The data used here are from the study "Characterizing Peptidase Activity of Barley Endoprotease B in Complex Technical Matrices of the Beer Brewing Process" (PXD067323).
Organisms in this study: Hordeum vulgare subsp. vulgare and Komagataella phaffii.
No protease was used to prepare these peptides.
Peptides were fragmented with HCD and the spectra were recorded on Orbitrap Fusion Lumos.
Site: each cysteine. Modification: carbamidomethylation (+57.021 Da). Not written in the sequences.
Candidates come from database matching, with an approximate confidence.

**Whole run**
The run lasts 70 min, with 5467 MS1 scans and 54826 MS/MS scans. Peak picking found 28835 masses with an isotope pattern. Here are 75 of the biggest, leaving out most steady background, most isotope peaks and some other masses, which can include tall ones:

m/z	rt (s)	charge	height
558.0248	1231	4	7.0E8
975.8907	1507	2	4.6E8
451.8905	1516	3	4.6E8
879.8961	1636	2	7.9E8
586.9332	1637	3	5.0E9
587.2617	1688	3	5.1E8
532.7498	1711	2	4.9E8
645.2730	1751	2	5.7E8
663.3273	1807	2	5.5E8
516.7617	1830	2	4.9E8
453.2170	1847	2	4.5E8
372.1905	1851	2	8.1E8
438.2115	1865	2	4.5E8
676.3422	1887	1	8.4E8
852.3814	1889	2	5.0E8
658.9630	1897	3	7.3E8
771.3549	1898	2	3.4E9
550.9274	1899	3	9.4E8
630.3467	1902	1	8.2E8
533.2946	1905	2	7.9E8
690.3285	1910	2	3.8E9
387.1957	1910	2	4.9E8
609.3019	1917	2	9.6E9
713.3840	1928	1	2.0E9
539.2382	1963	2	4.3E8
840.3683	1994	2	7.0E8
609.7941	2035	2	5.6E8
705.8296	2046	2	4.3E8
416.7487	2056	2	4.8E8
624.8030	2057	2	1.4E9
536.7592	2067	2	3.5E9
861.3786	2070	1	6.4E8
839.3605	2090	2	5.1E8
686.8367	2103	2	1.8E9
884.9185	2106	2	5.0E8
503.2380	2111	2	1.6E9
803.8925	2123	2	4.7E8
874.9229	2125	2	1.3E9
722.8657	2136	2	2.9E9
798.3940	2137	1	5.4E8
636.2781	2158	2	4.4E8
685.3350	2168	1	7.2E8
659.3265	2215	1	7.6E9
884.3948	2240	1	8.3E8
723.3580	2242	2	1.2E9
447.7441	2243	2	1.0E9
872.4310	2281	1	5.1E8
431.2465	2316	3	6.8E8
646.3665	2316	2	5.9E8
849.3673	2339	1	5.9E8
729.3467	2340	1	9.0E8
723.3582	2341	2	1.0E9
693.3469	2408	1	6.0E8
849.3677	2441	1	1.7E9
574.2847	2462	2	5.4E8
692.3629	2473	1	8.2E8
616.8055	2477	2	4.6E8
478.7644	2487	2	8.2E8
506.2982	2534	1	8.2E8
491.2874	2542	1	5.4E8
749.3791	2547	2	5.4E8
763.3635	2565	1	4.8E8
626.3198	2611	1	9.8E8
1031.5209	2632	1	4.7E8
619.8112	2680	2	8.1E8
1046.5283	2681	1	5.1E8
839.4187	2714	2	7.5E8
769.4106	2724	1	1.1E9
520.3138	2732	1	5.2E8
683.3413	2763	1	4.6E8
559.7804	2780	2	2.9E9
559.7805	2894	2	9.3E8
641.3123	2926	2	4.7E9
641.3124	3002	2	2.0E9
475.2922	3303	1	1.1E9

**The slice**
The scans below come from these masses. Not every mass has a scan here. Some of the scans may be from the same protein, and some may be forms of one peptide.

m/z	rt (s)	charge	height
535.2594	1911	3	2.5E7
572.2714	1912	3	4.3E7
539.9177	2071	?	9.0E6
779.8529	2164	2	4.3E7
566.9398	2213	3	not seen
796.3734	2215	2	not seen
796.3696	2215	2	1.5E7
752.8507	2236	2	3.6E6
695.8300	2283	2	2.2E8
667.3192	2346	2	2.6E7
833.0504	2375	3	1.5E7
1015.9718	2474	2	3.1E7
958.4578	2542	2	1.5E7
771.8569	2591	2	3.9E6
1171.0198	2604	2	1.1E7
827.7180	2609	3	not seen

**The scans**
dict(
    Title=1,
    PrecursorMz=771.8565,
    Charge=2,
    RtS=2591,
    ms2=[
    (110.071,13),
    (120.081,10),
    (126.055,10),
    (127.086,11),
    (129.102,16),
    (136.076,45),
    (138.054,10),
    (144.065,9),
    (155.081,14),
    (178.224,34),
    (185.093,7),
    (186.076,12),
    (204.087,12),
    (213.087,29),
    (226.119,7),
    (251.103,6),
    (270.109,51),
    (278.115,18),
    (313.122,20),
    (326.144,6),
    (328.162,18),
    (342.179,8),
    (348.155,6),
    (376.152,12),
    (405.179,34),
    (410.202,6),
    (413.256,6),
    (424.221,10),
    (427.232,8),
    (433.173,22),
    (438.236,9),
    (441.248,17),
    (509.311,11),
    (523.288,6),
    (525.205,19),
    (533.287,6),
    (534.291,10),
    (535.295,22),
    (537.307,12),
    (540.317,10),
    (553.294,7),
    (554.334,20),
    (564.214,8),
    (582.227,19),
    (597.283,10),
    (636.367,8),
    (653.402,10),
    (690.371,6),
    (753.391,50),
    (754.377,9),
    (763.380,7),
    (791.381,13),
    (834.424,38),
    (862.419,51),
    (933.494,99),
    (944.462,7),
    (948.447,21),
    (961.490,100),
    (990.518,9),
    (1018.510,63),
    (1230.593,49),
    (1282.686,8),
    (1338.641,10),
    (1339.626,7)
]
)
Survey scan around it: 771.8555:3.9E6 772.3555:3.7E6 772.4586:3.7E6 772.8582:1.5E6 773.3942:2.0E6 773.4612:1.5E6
Proposed peptide: RGGVYGGGSAVGPDYM
Confidence: 90%
Fragment ions:
- 961.49: b11
- 933.49: a11
- 1018.51: b12
- 862.42: b10
- 270.11: int GPD
- 1230.59: b14
- 136.08: immonium Y
- 834.42: a10
- 433.17: int GPDY
- 313.12: y2
- 582.23: y5
- 525.21: y4
- 278.12: int YGG
- 791.38: b9
- 376.15: int PDY
- 990.52: a12
- 564.21: y5-H2O
- 944.46: b11-NH3
- 533.29: b5

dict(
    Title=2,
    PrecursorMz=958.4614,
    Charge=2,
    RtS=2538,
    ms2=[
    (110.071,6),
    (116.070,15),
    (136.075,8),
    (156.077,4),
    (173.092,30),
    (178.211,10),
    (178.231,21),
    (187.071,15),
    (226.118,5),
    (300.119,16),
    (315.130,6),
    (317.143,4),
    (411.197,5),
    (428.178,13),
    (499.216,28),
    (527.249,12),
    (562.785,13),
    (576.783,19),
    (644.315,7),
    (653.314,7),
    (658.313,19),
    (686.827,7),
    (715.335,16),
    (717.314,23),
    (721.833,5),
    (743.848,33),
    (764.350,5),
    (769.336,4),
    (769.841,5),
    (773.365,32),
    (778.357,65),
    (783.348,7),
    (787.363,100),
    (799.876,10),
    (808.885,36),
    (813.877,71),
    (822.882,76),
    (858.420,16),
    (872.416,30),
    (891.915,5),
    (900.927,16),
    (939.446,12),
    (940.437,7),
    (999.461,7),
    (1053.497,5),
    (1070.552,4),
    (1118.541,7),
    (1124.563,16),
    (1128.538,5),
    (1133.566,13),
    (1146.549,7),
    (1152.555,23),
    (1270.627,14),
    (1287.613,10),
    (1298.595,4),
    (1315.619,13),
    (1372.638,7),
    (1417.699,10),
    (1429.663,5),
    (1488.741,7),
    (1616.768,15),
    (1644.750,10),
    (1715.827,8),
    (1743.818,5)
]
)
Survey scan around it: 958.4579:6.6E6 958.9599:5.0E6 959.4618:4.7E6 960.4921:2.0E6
Proposed peptide: [+42.0106]-AGEQAFHRGGVYGGGSAVGP
Confidence: 99%
Fragment ions:
- 787.36: b16^2
- 822.88: b17^2
- 813.88: b17-H2O^2
- 778.36: b16-H2O^2
- 743.85: b15^2
- 872.42: b18^2
- 173.09: y2
- 499.22: b5
- 1152.56: b11
- 576.78: b11^2
- 658.31: b12^2
- 715.34: b14^2
- 300.12: b3
- 1124.56: a11
- 900.93: b19^2
- 116.07: y1
- 1616.77: a17
- 187.07: int GE
- 1270.63: y14
- 428.18: b4
- 1133.57: y13
- 1315.62: b12
- 939.45: b8
- 527.25: b10^2
- 1417.70: y15
- 1644.75: b17
- 136.08: immonium Y
- 1715.83: a18
- 1372.64: b13
- 686.83: b13^2
- 783.35: b7
- 1488.74: y16
- 315.13: int GEQ
- 110.07: immonium H
- 1429.66: b14
- 891.92: b19-H2O^2
- 764.35: y9
- 1743.82: b18
- 1053.50: b10
- 1298.60: b12-NH3

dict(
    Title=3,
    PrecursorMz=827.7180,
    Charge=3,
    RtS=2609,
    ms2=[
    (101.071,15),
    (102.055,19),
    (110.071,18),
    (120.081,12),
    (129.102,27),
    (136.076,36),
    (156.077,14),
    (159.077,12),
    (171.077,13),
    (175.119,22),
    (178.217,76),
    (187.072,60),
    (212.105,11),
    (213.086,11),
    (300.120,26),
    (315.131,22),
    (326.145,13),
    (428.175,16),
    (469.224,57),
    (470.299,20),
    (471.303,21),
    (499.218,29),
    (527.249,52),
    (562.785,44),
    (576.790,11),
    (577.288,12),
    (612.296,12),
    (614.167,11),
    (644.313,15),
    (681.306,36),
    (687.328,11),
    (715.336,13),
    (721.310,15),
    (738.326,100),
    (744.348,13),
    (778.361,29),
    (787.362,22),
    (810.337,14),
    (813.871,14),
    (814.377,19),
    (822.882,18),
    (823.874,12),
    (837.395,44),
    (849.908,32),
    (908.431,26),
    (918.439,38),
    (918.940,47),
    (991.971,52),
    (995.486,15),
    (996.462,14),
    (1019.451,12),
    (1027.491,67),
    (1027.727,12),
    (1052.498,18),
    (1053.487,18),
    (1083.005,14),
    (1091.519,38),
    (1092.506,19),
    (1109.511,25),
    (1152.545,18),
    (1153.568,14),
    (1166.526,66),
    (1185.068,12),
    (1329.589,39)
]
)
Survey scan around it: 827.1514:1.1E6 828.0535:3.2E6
Against scan 2, this peptide measures about 565.22 Da heavier. Shared peaks include that scan's b3, b4, b5, b10, b10^2, b14^2, b16^2 and b17^2. Moved by the same mass: scan 2's y1 to 681.31 (y5 here), y2 to 738.33 (y6 here), y9 to 1329.59 (y13 here).
Proposed peptide: [+42.0106]-AGEQAFHRGGVYGGGSAVGPDYMR
Confidence: 99%
Fragment ions:
- 738.33: y6
- 1027.49: y20^2
- 1166.53: y12
- 187.07: int GE
- 469.22: y3
- 527.25: b10^2
- 991.97: y19^2
- 918.94: y18^2 iso1
- 837.40: y7
- 1329.59: y13
- 1091.52: y21^2
- 918.44: y18^2
- 681.31: y5
- 136.08: immonium Y
- 849.91: y17^2
- 499.22: b5
- 778.36: b16-H2O^2
- 300.12: b3
- 908.43: y8
- 1109.51: y11
- 787.36: b16^2
- 175.12: y1
- 315.13: int GEQ
- 102.06: immonium E
- 814.38: b17-NH3^2
- 110.07: immonium H
- 1053.49: b10
- 822.88: b17^2
- 428.18: b4
- 101.07: immonium Q
- 1083.01: y21-NH3^2
- 996.46: b9
- 813.87: b17-H2O^2
- 715.34: b14^2
- 171.08: b2
- 159.08: int SA
- 120.08: immonium F
- 213.09: int PD

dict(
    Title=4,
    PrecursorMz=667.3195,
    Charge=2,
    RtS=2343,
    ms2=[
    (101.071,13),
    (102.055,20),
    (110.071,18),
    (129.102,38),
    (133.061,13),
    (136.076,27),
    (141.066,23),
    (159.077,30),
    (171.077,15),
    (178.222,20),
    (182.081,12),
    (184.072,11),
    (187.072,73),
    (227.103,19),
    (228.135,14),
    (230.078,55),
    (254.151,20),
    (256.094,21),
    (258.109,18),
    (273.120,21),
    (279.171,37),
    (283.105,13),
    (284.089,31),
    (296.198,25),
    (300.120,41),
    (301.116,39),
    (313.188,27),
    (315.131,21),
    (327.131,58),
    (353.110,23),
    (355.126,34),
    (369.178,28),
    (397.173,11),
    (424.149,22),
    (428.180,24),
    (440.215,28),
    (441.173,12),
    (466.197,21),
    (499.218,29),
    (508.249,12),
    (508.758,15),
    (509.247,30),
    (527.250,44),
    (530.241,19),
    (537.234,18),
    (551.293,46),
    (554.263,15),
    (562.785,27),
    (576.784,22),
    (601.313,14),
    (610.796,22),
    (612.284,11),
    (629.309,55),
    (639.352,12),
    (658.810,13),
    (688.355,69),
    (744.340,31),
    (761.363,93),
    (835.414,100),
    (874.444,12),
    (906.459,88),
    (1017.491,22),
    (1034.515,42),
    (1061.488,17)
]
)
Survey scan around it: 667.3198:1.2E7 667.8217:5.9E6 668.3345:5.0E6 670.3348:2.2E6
Relative to scan 2, the neutral mass is about 582.28 Da lighter. Shared peaks include scan 2's b3, b4, b5, b10^2 and b11^2. Shifted by that mass: that scan's y13 to 551.29 (y5 here), y14 to 688.36 (y6 here), y15 to 835.41 (y7 here), y16 to 906.46 (y8 here).
Proposed peptide: [+42.0106]-AGEQAFHRGGVY
Confidence: 99%
Fragment ions:
- 835.41: y7
- 906.46: y8
- 688.36: y6
- 551.29: y5
- 527.25: b10^2
- 1034.52: y9
- 300.12: b3
- 509.25: y9-NH3^2
- 499.22: b5
- 136.08: immonium Y
- 428.18: b4
- 576.78: b11^2
- 1017.49: y9-NH3
- 610.80: y11^2
- 315.13: int GEQ
- 102.06: immonium E
- 110.07: immonium H
- 171.08: b2
- 101.07: immonium Q
- 658.81: precursor-NH3^2
- 182.08: y1

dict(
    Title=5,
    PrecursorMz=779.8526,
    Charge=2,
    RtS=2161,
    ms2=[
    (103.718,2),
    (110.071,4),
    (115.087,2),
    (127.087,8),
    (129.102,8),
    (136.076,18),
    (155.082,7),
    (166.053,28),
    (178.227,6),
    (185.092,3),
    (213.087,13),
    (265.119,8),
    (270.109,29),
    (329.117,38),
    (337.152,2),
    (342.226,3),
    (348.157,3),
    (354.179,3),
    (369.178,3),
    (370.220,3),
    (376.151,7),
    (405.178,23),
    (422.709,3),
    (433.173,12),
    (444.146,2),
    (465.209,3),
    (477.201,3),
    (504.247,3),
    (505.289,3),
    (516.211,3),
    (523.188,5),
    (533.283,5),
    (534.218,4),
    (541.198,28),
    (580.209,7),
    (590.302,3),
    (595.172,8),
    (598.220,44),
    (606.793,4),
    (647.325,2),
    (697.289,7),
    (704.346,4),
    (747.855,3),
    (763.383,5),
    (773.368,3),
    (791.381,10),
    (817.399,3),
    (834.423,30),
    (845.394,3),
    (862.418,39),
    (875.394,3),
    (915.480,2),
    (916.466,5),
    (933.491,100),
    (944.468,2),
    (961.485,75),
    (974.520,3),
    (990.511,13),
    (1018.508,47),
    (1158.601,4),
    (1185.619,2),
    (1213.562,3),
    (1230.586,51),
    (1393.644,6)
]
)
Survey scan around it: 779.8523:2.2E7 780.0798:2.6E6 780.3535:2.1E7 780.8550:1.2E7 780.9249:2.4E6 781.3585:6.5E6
Compared with scan 1, the neutral mass is about 15.99 Da heavier. Shared peaks include scan 1's b5, b9, b10, b11, b12 and b14. Shifted by that mass: that scan's y2 to 329.12, y4 to 541.20, y5 to 598.22.
Proposed peptide: RGGVYGGGSAVGPDYM[+15.9949]
Confidence: 99%
Fragment ions:
- 933.49: a11
- 961.49: b11
- 1230.59: b14
- 1018.51: b12
- 598.22: y5
- 862.42: b10
- 329.12: y2
- 834.42: a10
- 270.11: int GPD
- 541.20: y4
- 166.05: y1
- 136.08: immonium Y
- 990.51: a12
- 213.09: int PD
- 433.17: int GPDY
- 791.38: b9
- 127.09: int GP-CO
- 265.12: y2-CH4SO
- 155.08: int GP
- 697.29: y6
- 376.15: int PDY
- 580.21: y5-H2O
- 1393.64: b15
- 763.38: a9
- 523.19: y4-H2O
- 533.28: b5
- 704.35: b8
- 534.22: y5-CH4SO
- 606.79: b14-H2O^2
- 185.09: int PD-CO
- 1213.56: b14-NH3
- 590.30: b6
- 773.37: b9-H2O
- 370.22: b4
- 845.39: b10-NH3
- 477.20: y4-CH4SO
- 342.23: a4
- 747.86: precursor-CH4SO^2
- 422.71: b10-H2O^2
- 505.29: a5
- 369.18: int VGPD
- 944.47: b11-NH3
- 444.15: y3
- 647.33: b7

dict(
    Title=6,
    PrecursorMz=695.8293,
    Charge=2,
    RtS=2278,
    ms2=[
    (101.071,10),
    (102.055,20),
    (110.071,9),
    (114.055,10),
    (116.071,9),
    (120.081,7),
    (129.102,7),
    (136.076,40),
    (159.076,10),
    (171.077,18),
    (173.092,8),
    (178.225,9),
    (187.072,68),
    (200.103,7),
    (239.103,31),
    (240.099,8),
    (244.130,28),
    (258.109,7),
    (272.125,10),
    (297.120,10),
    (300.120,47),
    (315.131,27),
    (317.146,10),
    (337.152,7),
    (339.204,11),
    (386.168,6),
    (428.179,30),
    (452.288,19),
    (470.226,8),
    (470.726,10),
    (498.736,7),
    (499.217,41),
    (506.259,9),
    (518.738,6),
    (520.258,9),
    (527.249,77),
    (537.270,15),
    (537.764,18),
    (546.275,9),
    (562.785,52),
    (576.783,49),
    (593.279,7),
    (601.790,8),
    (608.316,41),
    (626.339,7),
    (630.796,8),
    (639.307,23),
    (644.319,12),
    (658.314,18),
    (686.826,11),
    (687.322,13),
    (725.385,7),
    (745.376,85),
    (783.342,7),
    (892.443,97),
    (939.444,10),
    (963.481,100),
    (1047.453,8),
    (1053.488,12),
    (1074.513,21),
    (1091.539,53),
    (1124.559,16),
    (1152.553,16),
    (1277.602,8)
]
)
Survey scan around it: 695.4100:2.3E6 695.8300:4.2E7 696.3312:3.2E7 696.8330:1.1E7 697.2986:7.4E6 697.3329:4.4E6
Compared with scan 4, the neutral mass is about 57.02 Da heavier. The peaks in common include scan 4's b2, b3, b4, b5, b10^2 and b11^2. Shifted by that mass: that scan's y1 to 239.10 (y2 here), y5 to 608.32 (y6 here), y6 to 745.38 (y7 here), y7 to 892.44 (y8 here), y8 to 963.48 (y9 here).
Proposed peptide: [+42.0106]-AGEQAFHRGGVYG
Confidence: 99%
Fragment ions:
- 963.48: y9
- 892.44: y8
- 745.38: y7
- 527.25: b10^2
- 187.07: int GE
- 1091.54: y10
- 576.78: b11^2
- 300.12: b3
- 499.22: b5
- 608.32: y6
- 136.08: immonium Y
- 239.10: y2
- 428.18: b4
- 315.13: int GEQ
- 639.31: y12^2
- 1074.51: y10-NH3
- 102.06: immonium E
- 171.08: b2
- 658.31: b12^2
- 537.76: y10-NH3^2
- 1152.55: b11
- 1124.56: a11
- 687.32: precursor-NH3^2
- 1053.49: b10
- 686.83: precursor-H2O^2
- 114.06: b1
- 297.12: int GEQ-H2O
- 101.07: immonium Q
- 272.13: a3
- 159.08: int GE-CO
- 939.44: b8
- 546.28: y10^2
- 110.07: immonium H
- 601.79: y11-H2O^2
- 240.10: int EQ-H2O
- 470.23: b8^2
- 1277.60: y12
- 630.80: y12-NH3^2
- 498.74: b9^2
- 783.34: b7
- 258.11: int EQ
- 120.08: immonium F
- 200.10: int QA
- 386.17: int GEQA
- 518.74: b10-NH3^2

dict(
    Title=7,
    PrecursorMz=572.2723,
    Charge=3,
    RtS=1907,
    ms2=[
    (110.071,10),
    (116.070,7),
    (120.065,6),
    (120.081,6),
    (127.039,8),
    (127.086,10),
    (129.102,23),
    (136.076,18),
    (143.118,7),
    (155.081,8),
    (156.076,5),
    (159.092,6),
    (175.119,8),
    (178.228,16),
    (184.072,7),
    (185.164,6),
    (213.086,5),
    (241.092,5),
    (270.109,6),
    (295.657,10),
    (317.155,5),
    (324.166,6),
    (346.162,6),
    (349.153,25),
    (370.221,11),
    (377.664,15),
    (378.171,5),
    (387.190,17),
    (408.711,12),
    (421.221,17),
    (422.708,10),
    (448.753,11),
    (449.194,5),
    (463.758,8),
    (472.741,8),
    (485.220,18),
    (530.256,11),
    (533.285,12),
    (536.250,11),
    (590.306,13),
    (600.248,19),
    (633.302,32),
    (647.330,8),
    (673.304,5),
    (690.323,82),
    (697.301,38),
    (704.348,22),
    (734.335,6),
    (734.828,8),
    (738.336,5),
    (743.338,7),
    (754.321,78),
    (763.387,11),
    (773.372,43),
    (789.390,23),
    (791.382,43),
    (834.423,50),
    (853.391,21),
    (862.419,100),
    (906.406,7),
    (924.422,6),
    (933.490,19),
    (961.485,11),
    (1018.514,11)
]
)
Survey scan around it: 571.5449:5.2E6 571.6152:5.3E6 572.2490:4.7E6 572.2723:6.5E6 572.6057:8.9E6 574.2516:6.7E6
Relative to scan 5, the neutral mass is about 156.10 Da heavier. The peaks in common include scan 5's b5, b6, b7, b8, b9, b10, b11 and b12. Shifted by that mass: that scan's y2 to 485.22 (y3 here), y3 to 600.25 (y4 here), y4 to 697.30 (y5 here), y5 to 754.32 (y6 here), y6 to 853.39 (y7 here).
Proposed peptide: RGGVYGGGSAVGPDYM[+15.9949]R
Confidence: 99%
Fragment ions:
- 862.42: b10
- 690.32: y6-CH4SO
- 754.32: y6
- 834.42: a10
- 773.37: b9-H2O
- 791.38: b9
- 697.30: y5
- 633.30: y5-CH4SO
- 349.15: y5^2
- 789.39: y7-CH4SO
- 704.35: b8
- 853.39: y7
- 933.49: a11
- 600.25: y4
- 485.22: y3
- 136.08: immonium Y
- 387.19: b9-H2O^2
- 421.22: y3-CH4SO
- 377.66: y6^2
- 590.31: b6
- 533.29: b5
- 536.25: y4-CH4SO
- 1018.51: b12
- 370.22: b4
- 961.49: b11
- 763.39: a9
- 422.71: b10-H2O^2
- 295.66: b6^2
- 127.09: int GP-CO
- 175.12: y1
- 647.33: b7
- 155.08: int GP
- 324.17: b7^2
- 924.42: y8
- 270.11: int GPD
- 213.09: int PD
- 673.30: y13^2
- 317.16: y5-CH4SO^2

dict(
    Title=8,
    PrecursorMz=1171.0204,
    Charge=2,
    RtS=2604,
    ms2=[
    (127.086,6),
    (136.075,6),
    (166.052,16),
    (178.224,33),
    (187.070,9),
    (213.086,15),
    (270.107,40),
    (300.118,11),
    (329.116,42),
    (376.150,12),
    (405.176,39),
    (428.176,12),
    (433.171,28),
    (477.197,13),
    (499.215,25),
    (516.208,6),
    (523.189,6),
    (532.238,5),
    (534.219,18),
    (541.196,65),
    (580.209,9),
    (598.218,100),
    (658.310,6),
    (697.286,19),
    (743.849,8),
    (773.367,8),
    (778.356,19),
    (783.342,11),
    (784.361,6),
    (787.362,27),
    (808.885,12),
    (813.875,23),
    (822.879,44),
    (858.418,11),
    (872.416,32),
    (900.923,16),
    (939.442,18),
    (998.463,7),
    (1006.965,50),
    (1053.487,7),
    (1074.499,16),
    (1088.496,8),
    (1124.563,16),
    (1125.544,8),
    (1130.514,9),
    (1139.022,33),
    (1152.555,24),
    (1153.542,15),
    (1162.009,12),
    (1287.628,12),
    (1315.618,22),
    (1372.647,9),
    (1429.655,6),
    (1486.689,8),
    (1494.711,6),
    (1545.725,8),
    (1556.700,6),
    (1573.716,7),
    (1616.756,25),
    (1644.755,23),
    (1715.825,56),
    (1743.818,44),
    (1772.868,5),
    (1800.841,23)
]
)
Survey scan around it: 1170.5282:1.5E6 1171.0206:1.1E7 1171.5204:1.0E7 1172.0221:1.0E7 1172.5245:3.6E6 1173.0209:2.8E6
Compared with scan 3, this peptide measures about 140.11 Da lighter. Recurring here: that scan's b3, b4, b5, b10, b16^2 and b17^2. Moved by the same mass: that scan's y3 to 329.12 (y2 here), y5 to 541.20 (y4 here), y6 to 598.22 (y5 here), y7 to 697.29 (y6 here).
Proposed peptide: [+42.0106]-AGEQAFHRGGVYGGGSAVGPDYM[+15.9949]
Confidence: 99%
Fragment ions:
- 598.22: y5
- 541.20: y4
- 1715.83: a18
- 1006.97: b21^2
- 822.88: b17^2
- 1743.82: b18
- 329.12: y2
- 270.11: int GPD
- 1139.02: precursor-CH4SO^2
- 872.42: b18^2
- 433.17: int GPDY
- 787.36: b16^2
- 499.22: b5
- 1616.76: a17
- 1152.56: b11
- 1644.76: b17
- 1800.84: b19
- 813.88: b17-H2O^2
- 1315.62: b12
- 778.36: b16-H2O^2
- 697.29: y6
- 939.44: b8
- 534.22: y5-CH4SO
- 1124.56: a11
- 900.92: b19^2
- 166.05: y1
- 213.09: int PD
- 477.20: y4-CH4SO
- 1162.01: precursor-H2O^2
- 428.18: b4
- 376.15: int PDY
- 1287.63: a12
- 783.34: b7
- 300.12: b3
- 580.21: y5-H2O
- 187.07: int GE
- 1372.65: b13
- 1088.50: b22^2
- 1486.69: b15
- 743.85: b15^2
- 1545.73: a16
- 1573.72: b16
- 1053.49: b10
- 1429.66: b14
- 523.19: y4-H2O
- 136.08: immonium Y
- 658.31: b12^2
- 1556.70: b16-NH3

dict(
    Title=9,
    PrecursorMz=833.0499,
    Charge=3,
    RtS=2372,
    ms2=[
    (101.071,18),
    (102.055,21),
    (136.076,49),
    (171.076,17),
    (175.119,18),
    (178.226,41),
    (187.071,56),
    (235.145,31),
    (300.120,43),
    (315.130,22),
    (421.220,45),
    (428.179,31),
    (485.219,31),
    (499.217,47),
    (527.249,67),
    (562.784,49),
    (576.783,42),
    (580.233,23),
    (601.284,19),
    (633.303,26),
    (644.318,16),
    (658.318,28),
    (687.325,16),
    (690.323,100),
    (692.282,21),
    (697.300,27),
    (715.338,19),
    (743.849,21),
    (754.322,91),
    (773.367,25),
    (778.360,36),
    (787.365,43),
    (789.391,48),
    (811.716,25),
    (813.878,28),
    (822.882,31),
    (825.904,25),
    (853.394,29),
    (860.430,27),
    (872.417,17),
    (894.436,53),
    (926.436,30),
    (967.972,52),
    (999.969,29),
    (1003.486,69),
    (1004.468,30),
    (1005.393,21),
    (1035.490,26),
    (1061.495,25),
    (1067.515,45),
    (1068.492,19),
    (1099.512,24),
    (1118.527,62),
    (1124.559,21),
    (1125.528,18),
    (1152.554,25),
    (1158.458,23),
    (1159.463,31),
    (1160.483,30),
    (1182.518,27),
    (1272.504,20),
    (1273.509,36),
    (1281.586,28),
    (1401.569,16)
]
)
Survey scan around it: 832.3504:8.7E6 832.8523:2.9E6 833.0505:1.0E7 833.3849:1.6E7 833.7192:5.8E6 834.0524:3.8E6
Compared with scan 3, the neutral mass is about 16.00 Da heavier. The peaks in common include scan 3's b3, b4, b5, b10^2, b14^2, b16^2, b17^2 and y1. Shifted by that mass: that scan's y3 to 485.22, y5 to 697.30, y6 to 754.32, y7 to 853.39, y12 to 1182.52.
Proposed peptide: [+42.0106]-AGEQAFHRGGVYGGGSAVGPDYM[+15.9949]R
Confidence: 99%
Fragment ions:
- 690.32: y6-CH4SO
- 754.32: y6
- 1003.49: y20-CH4SO^2
- 527.25: b10^2
- 1118.53: y12-CH4SO
- 187.07: int GE
- 894.44: y18-CH4SO^2
- 967.97: y19-CH4SO^2
- 136.08: immonium Y
- 789.39: y7-CH4SO
- 499.22: b5
- 1067.52: y21-CH4SO^2
- 421.22: y3-CH4SO
- 787.37: b16^2
- 300.12: b3
- 576.78: b11^2
- 778.36: b16-H2O^2
- 428.18: b4
- 822.88: b17^2
- 485.22: y3
- 926.44: y18^2
- 853.39: y7
- 999.97: y19^2
- 1281.59: y13-CH4SO
- 658.32: b12^2
- 813.88: b17-H2O^2
- 860.43: y8-CH4SO
- 697.30: y5
- 1182.52: y12
- 1035.49: y20^2
- 633.30: y5-CH4SO
- 1152.55: b11
- 811.72: precursor-CH4SO^3
- 1099.51: y21^2
- 315.13: int GEQ
- 1124.56: a11
- 743.85: b15^2
- 102.06: immonium E
- 715.34: b14^2
- 1068.49: y10
- 101.07: immonium Q
- 175.12: y1
- 872.42: b18^2
- 171.08: b2

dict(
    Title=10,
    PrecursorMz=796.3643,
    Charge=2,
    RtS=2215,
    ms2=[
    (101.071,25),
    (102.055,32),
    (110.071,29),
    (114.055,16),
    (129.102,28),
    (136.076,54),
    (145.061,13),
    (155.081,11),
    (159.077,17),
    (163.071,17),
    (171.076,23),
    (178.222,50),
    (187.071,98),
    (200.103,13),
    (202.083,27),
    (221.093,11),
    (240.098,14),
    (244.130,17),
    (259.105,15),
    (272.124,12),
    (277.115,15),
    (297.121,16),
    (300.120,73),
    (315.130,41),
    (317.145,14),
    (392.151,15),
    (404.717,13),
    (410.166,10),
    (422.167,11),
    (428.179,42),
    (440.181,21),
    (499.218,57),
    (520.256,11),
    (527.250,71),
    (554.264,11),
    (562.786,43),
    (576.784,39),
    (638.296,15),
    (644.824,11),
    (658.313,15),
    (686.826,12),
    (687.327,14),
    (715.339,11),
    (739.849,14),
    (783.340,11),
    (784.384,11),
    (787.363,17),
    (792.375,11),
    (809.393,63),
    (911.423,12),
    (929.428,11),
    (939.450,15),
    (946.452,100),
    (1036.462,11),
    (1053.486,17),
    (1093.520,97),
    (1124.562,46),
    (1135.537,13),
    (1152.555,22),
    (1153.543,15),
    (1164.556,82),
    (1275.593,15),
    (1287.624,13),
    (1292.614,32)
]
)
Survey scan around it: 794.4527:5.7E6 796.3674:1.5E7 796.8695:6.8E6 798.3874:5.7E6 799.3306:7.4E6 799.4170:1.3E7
Against scan 6, this peptide measures about 201.07 Da heavier. Recurring here: that scan's b5, b7, b8, b10, b10^2, b11, b11^2 and b12^2. Moved by the same mass: scan 6's y2 to 440.18 (y5 here), y6 to 809.39 (y9 here), y7 to 946.45 (y10 here), y8 to 1093.52 (y11 here), y9 to 1164.56 (y12 here).
Proposed peptide: [+42.0106]-AGEQAFHRGGVYGGGS
Confidence: 99%
Fragment ions:
- 946.45: y10
- 187.07: int GE
- 1093.52: y11
- 1164.56: y12
- 300.12: b3
- 527.25: b10^2
- 809.39: y9
- 499.22: b5
- 136.08: immonium Y
- 1124.56: a11
- 428.18: b4
- 315.13: int GEQ
- 576.78: b11^2
- 1292.61: y13
- 102.06: immonium E
- 110.07: immonium H
- 202.08: y3-H2O
- 101.07: immonium Q
- 171.08: b2
- 1152.56: b11
- 440.18: y5
- 159.08: int GE-CO
- 1053.49: b10
- 787.36: precursor-H2O^2
- 163.07: y2
- 114.06: b1
- 297.12: int GEQ-H2O
- 939.45: b8
- 638.30: y13-NH3^2
- 259.11: y4-H2O
- 1275.59: y13-NH3
- 277.12: y4
- 658.31: b12^2
- 687.33: b13^2 iso1
- 739.85: y15^2
- 145.06: y2-H2O
- 200.10: int QA
- 1135.54: b11-NH3
- 686.83: b13^2
- 272.12: a3
- 929.43: y10-NH3
- 783.34: b7
- 422.17: y5-H2O
- 221.09: int YG
- 1036.46: b10-NH3
- 792.38: y9-NH3
- 715.34: b14^2
- 410.17: b4-H2O

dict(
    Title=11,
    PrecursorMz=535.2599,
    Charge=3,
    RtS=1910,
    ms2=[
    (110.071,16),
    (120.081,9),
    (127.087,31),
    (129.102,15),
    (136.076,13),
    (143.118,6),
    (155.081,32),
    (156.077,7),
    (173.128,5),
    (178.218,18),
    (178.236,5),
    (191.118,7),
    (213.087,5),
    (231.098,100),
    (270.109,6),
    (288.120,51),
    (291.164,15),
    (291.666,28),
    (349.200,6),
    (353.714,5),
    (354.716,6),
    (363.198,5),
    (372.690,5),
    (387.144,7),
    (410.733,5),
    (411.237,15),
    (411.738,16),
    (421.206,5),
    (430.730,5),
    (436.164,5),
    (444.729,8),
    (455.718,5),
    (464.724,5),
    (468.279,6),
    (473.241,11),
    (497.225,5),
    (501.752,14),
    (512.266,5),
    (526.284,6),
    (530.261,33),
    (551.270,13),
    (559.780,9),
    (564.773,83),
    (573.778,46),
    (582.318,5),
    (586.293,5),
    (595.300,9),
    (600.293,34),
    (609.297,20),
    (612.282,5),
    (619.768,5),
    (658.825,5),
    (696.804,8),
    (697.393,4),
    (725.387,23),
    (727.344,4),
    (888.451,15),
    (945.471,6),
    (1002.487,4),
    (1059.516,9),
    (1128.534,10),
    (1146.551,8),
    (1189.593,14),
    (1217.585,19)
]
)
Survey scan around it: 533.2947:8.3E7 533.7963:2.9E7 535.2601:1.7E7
Proposed peptide: AFHRGGVYGGGSAVGPD
Confidence: 99%
Fragment ions:
- 231.10: y2
- 564.77: b12-H2O^2
- 288.12: y3
- 573.78: b12^2
- 600.29: b13-H2O^2
- 530.26: b11^2
- 155.08: int GP
- 127.09: int GP-CO
- 725.39: b7
- 609.30: b13^2
- 1217.59: b13
- 110.07: immonium H
- 888.45: b8
- 501.75: b10^2
- 1189.59: a13
- 136.08: immonium Y
- 473.24: b9^2
- 1128.53: b12-H2O
- 1059.52: b11
- 120.08: immonium F
- 444.73: b8^2
- 1146.55: b12
- 191.12: a2
- 270.11: y3-H2O
- 945.47: b9
- 658.83: b14^2
- 363.20: b7^2
- 213.09: y2-H2O
- 464.72: b9-NH3^2
- 697.39: a7
- 1002.49: b10

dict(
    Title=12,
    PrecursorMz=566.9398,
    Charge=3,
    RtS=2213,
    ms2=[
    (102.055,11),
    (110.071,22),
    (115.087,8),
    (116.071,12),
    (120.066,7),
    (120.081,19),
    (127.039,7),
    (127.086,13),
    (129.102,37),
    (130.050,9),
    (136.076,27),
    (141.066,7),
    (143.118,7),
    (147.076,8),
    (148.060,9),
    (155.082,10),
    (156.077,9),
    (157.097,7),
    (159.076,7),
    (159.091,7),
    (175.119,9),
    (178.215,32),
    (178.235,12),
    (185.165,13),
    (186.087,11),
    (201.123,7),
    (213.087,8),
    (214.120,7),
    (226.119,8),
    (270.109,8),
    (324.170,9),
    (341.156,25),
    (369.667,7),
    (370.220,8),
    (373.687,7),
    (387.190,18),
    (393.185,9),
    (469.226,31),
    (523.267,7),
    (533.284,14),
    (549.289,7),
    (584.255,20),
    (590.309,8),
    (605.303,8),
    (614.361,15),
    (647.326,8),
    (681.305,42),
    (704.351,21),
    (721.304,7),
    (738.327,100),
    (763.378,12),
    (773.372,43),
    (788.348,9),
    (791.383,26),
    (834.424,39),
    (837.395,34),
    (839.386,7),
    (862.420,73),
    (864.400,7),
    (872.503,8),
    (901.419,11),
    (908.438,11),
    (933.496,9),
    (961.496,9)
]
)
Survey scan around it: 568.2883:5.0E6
Against scan 7, this peptide measures about 16.00 Da lighter. Shared peaks include that scan's b6, b7, b7^2, b8, b9, b10, b11 and y1. Moved by the same mass, divided by the ion's charge: that scan's y3 to 469.23, y4 to 584.26, y5 to 681.31, y5^2 to 341.16, y6 to 738.33.
Proposed peptide: RGGVYGGGSAVGPDYMR
Confidence: 99%
Fragment ions:
- 738.33: y6
- 862.42: b10
- 773.37: b9-H2O
- 681.31: y5
- 834.42: a10
- 129.10: int GV-CO
- 837.40: y7
- 469.23: y3
- 136.08: immonium Y
- 791.38: b9
- 341.16: y5^2
- 704.35: b8
- 584.26: y4
- 387.19: b9-H2O^2
- 533.28: b5
- 127.09: int GP-CO
- 908.44: y8
- 155.08: int GP
- 175.12: y1
- 324.17: b7^2
- 961.50: b11
- 933.50: a11
- 590.31: b6
- 370.22: b4
- 270.11: int GPD
- 647.33: b7
- 213.09: int PD
- 721.30: y6-NH3
- 141.07: int SA-H2O
- 157.10: int GV
- 159.08: int SA
- 214.12: int GGV
- 369.67: y6^2

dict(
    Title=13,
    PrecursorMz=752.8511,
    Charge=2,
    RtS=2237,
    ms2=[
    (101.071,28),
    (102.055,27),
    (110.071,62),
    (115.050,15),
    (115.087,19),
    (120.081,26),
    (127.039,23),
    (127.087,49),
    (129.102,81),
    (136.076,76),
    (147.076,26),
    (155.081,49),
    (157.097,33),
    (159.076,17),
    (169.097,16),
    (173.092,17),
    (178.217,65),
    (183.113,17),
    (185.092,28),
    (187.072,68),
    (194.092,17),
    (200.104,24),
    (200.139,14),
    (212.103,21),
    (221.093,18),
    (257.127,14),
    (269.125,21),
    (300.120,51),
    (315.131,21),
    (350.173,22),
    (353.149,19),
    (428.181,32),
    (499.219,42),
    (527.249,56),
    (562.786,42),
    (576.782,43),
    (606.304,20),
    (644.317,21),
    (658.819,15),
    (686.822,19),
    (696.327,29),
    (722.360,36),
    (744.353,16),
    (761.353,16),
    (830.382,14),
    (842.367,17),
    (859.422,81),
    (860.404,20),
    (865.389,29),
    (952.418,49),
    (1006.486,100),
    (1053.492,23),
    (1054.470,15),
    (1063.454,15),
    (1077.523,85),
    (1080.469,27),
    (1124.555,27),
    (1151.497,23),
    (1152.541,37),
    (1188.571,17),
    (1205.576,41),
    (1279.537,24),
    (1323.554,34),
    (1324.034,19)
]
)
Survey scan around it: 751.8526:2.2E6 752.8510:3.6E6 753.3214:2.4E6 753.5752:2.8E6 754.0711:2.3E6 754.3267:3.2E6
Compared with scan 10, the neutral mass is about 87.03 Da lighter. Recurring here: scan 10's b3, b4, b5, b10, b10^2, b11, b11^2 and b13^2. Shifted by that mass: scan 10's y5 to 353.15 (y4 here), y9 to 722.36 (y8 here), y10 to 859.42 (y9 here), y11 to 1006.49 (y10 here), y12 to 1077.52 (y11 here).
Proposed peptide: [+42.0106]-AGEQAFHRGGVYGGG
Confidence: 99%
Fragment ions:
- 1006.49: y10
- 1077.52: y11
- 859.42: y9
- 129.10: int GV-CO
- 136.08: immonium Y
- 187.07: int GE
- 110.07: immonium H
- 527.25: b10^2
- 300.12: b3
- 576.78: b11^2
- 499.22: b5
- 1205.58: y12
- 1152.54: b11
- 722.36: y8
- 157.10: int GV
- 428.18: b4
- 696.33: y14^2
- 101.07: immonium Q
- 102.06: immonium E
- 1124.56: a11
- 120.08: immonium F
- 200.10: int QA
- 1053.49: b10
- 315.13: int GEQ
- 353.15: y4
- 686.82: b13^2
- 221.09: int YG
- 159.08: int GE-CO
- 1188.57: y12-NH3
- 658.82: y13-H2O^2
- 115.05: y2-H2O

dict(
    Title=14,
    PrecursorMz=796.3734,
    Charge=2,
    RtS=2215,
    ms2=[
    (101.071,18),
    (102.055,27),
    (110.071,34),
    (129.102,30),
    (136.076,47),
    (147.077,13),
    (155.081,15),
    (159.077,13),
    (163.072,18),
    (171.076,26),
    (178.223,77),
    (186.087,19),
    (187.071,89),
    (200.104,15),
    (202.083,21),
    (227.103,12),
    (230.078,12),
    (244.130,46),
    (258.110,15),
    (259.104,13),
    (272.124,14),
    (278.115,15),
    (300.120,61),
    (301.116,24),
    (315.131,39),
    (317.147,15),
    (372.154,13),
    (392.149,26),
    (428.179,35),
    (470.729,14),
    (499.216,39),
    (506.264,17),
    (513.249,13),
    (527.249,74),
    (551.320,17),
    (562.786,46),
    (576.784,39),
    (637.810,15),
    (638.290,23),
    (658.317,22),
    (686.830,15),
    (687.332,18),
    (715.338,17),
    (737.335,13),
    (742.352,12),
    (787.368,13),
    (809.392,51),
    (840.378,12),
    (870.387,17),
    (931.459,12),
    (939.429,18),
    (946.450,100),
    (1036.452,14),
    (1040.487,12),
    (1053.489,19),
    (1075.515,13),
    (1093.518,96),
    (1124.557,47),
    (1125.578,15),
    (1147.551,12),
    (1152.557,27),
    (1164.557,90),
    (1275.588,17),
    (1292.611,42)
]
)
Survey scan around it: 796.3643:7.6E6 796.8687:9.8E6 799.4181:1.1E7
The same precursor as scan 10 and at about the same time. The peaks in common include scan 10's b13^2, b14^2, y2, y9, y10, y11, y12 and y13.
Proposed peptide: [+42.0106]-AGEQAFHRGGVYGGGS
Confidence: 90%
Fragment ions:
- 946.45: y10
- 1093.52: y11
- 1164.56: y12
- 187.07: int GE
- 527.25: b10^2
- 300.12: b3
- 809.39: y9
- 1124.56: a11
- 136.08: immonium Y
- 1292.61: y13
- 499.22: b5
- 576.78: b11^2
- 315.13: int GEQ
- 428.18: b4
- 110.07: immonium H
- 102.06: immonium E
- 1152.56: b11
- 171.08: b2
- 658.32: b12^2
- 202.08: y3-H2O
- 1053.49: b10
- 163.07: y2
- 687.33: b13^2 iso1
- 101.07: immonium Q
- 715.34: b14^2
- 1275.59: y13-NH3
- 258.11: int EQ
- 278.12: int YGG
- 686.83: b13^2
- 200.10: int QA
- 637.81: y13-H2O^2
- 272.12: a3
- 1036.45: b10-NH3
- 259.10: y4-H2O
- 787.37: precursor-H2O^2
- 1075.52: y11-H2O
- 159.08: int GE-CO

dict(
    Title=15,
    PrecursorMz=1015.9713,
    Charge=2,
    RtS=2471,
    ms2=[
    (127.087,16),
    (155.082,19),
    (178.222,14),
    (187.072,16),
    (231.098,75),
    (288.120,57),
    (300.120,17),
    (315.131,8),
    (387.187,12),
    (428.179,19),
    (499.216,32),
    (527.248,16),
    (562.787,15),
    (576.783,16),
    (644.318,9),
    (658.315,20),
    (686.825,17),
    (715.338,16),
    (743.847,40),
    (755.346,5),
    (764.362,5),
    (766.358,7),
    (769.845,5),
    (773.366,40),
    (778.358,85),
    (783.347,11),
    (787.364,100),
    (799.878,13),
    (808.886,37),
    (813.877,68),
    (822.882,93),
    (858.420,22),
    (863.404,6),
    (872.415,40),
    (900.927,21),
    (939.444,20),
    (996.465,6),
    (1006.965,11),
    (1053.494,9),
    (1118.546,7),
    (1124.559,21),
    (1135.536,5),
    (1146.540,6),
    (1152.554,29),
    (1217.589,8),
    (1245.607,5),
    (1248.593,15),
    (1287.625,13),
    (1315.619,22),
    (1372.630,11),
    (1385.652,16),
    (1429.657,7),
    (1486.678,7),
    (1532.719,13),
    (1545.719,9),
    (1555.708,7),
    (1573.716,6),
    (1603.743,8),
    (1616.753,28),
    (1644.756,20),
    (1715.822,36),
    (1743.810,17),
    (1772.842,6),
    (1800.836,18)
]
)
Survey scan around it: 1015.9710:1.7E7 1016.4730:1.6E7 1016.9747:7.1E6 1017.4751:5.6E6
Against scan 2, the neutral mass is about 115.02 Da heavier. The peaks in common include that scan's b14^2, b15^2, b16^2, b17, b17^2, b18, b18^2 and b19^2. Shifted by that mass: that scan's y2 to 288.12 (y3 here), y13 to 1248.59 (y14 here), y14 to 1385.65 (y15 here), y15 to 1532.72 (y16 here).
Proposed peptide: [+42.0106]-AGEQAFHRGGVYGGGSAVGPD
Confidence: 99%
Fragment ions:
- 787.36: b16^2
- 822.88: b17^2
- 778.36: b16-H2O^2
- 231.10: y2
- 813.88: b17-H2O^2
- 288.12: y3
- 743.85: b15^2
- 872.42: b18^2
- 1715.82: a18
- 499.22: b5
- 1152.55: b11
- 1616.75: a17
- 1315.62: b12
- 900.93: b19^2
- 1124.56: a11
- 658.32: b12^2
- 1644.76: b17
- 939.44: b8
- 428.18: b4
- 155.08: int GP
- 1800.84: b19
- 1743.81: b18
- 300.12: b3
- 686.83: b13^2
- 1385.65: y15
- 527.25: b10^2
- 576.78: b11^2
- 715.34: b14^2
- 187.07: int GE
- 127.09: int GP-CO
- 1248.59: y14
- 1287.63: a12
- 1532.72: y16
- 387.19: y4
- 1372.63: b13
- 1006.97: precursor-H2O^2
- 783.35: b7
- 1053.49: b10
- 1545.72: a16
- 315.13: int GEQ
- 1486.68: b15
- 1429.66: b14
- 1555.71: b16-H2O
- 1573.72: b16
- 996.47: b9
- 1772.84: a19
- 863.40: b18-H2O^2
- 1135.54: b11-NH3
- 755.35: a7

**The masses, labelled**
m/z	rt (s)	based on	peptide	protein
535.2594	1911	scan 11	AFHRGGVYGGGSAVGPD	Oleosin (F2E8X4)
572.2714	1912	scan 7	RGGVYGGGSAVGPDYM[+15.9949]R	Oleosin (F2E8X4)
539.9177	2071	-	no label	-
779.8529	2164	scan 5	RGGVYGGGSAVGPDYM[+15.9949]	Oleosin (F2E8X4)
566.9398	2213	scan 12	RGGVYGGGSAVGPDYMR	Oleosin (F2E8X4)
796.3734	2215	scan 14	[+42.0106]-AGEQAFHRGGVYGGGS	Oleosin (F2E8X4)
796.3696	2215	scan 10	[+42.0106]-AGEQAFHRGGVYGGGS	Oleosin (F2E8X4)
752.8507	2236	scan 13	[+42.0106]-AGEQAFHRGGVYGGG	Oleosin (F2E8X4)
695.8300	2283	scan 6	[+42.0106]-AGEQAFHRGGVYG	Oleosin (F2E8X4)
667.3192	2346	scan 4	[+42.0106]-AGEQAFHRGGVY	Oleosin (F2E8X4)
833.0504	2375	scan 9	[+42.0106]-AGEQAFHRGGVYGGGSAVGPDYM[+15.9949]R	Oleosin (F2E8X4)
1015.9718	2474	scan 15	[+42.0106]-AGEQAFHRGGVYGGGSAVGPD	Oleosin (F2E8X4)
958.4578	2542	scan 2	[+42.0106]-AGEQAFHRGGVYGGGSAVGP	Oleosin (F2E8X4)
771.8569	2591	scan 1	RGGVYGGGSAVGPDYM	Oleosin (F2E8X4)
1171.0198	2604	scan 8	[+42.0106]-AGEQAFHRGGVYGGGSAVGPDYM[+15.9949]	Oleosin (F2E8X4)
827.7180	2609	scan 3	[+42.0106]-AGEQAFHRGGVYGGGSAVGPDYMR	Oleosin (F2E8X4)

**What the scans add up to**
- Scans 1, 2, 3, 4, 5, 6, 7, 8, 9, 10, 11, 12, 13, 14 and 15: 11 peptides of Oleosin (LOC123396135, F2E8X4, Hordeum vulgare). These scans cover residues 2-25 of its 167 residues.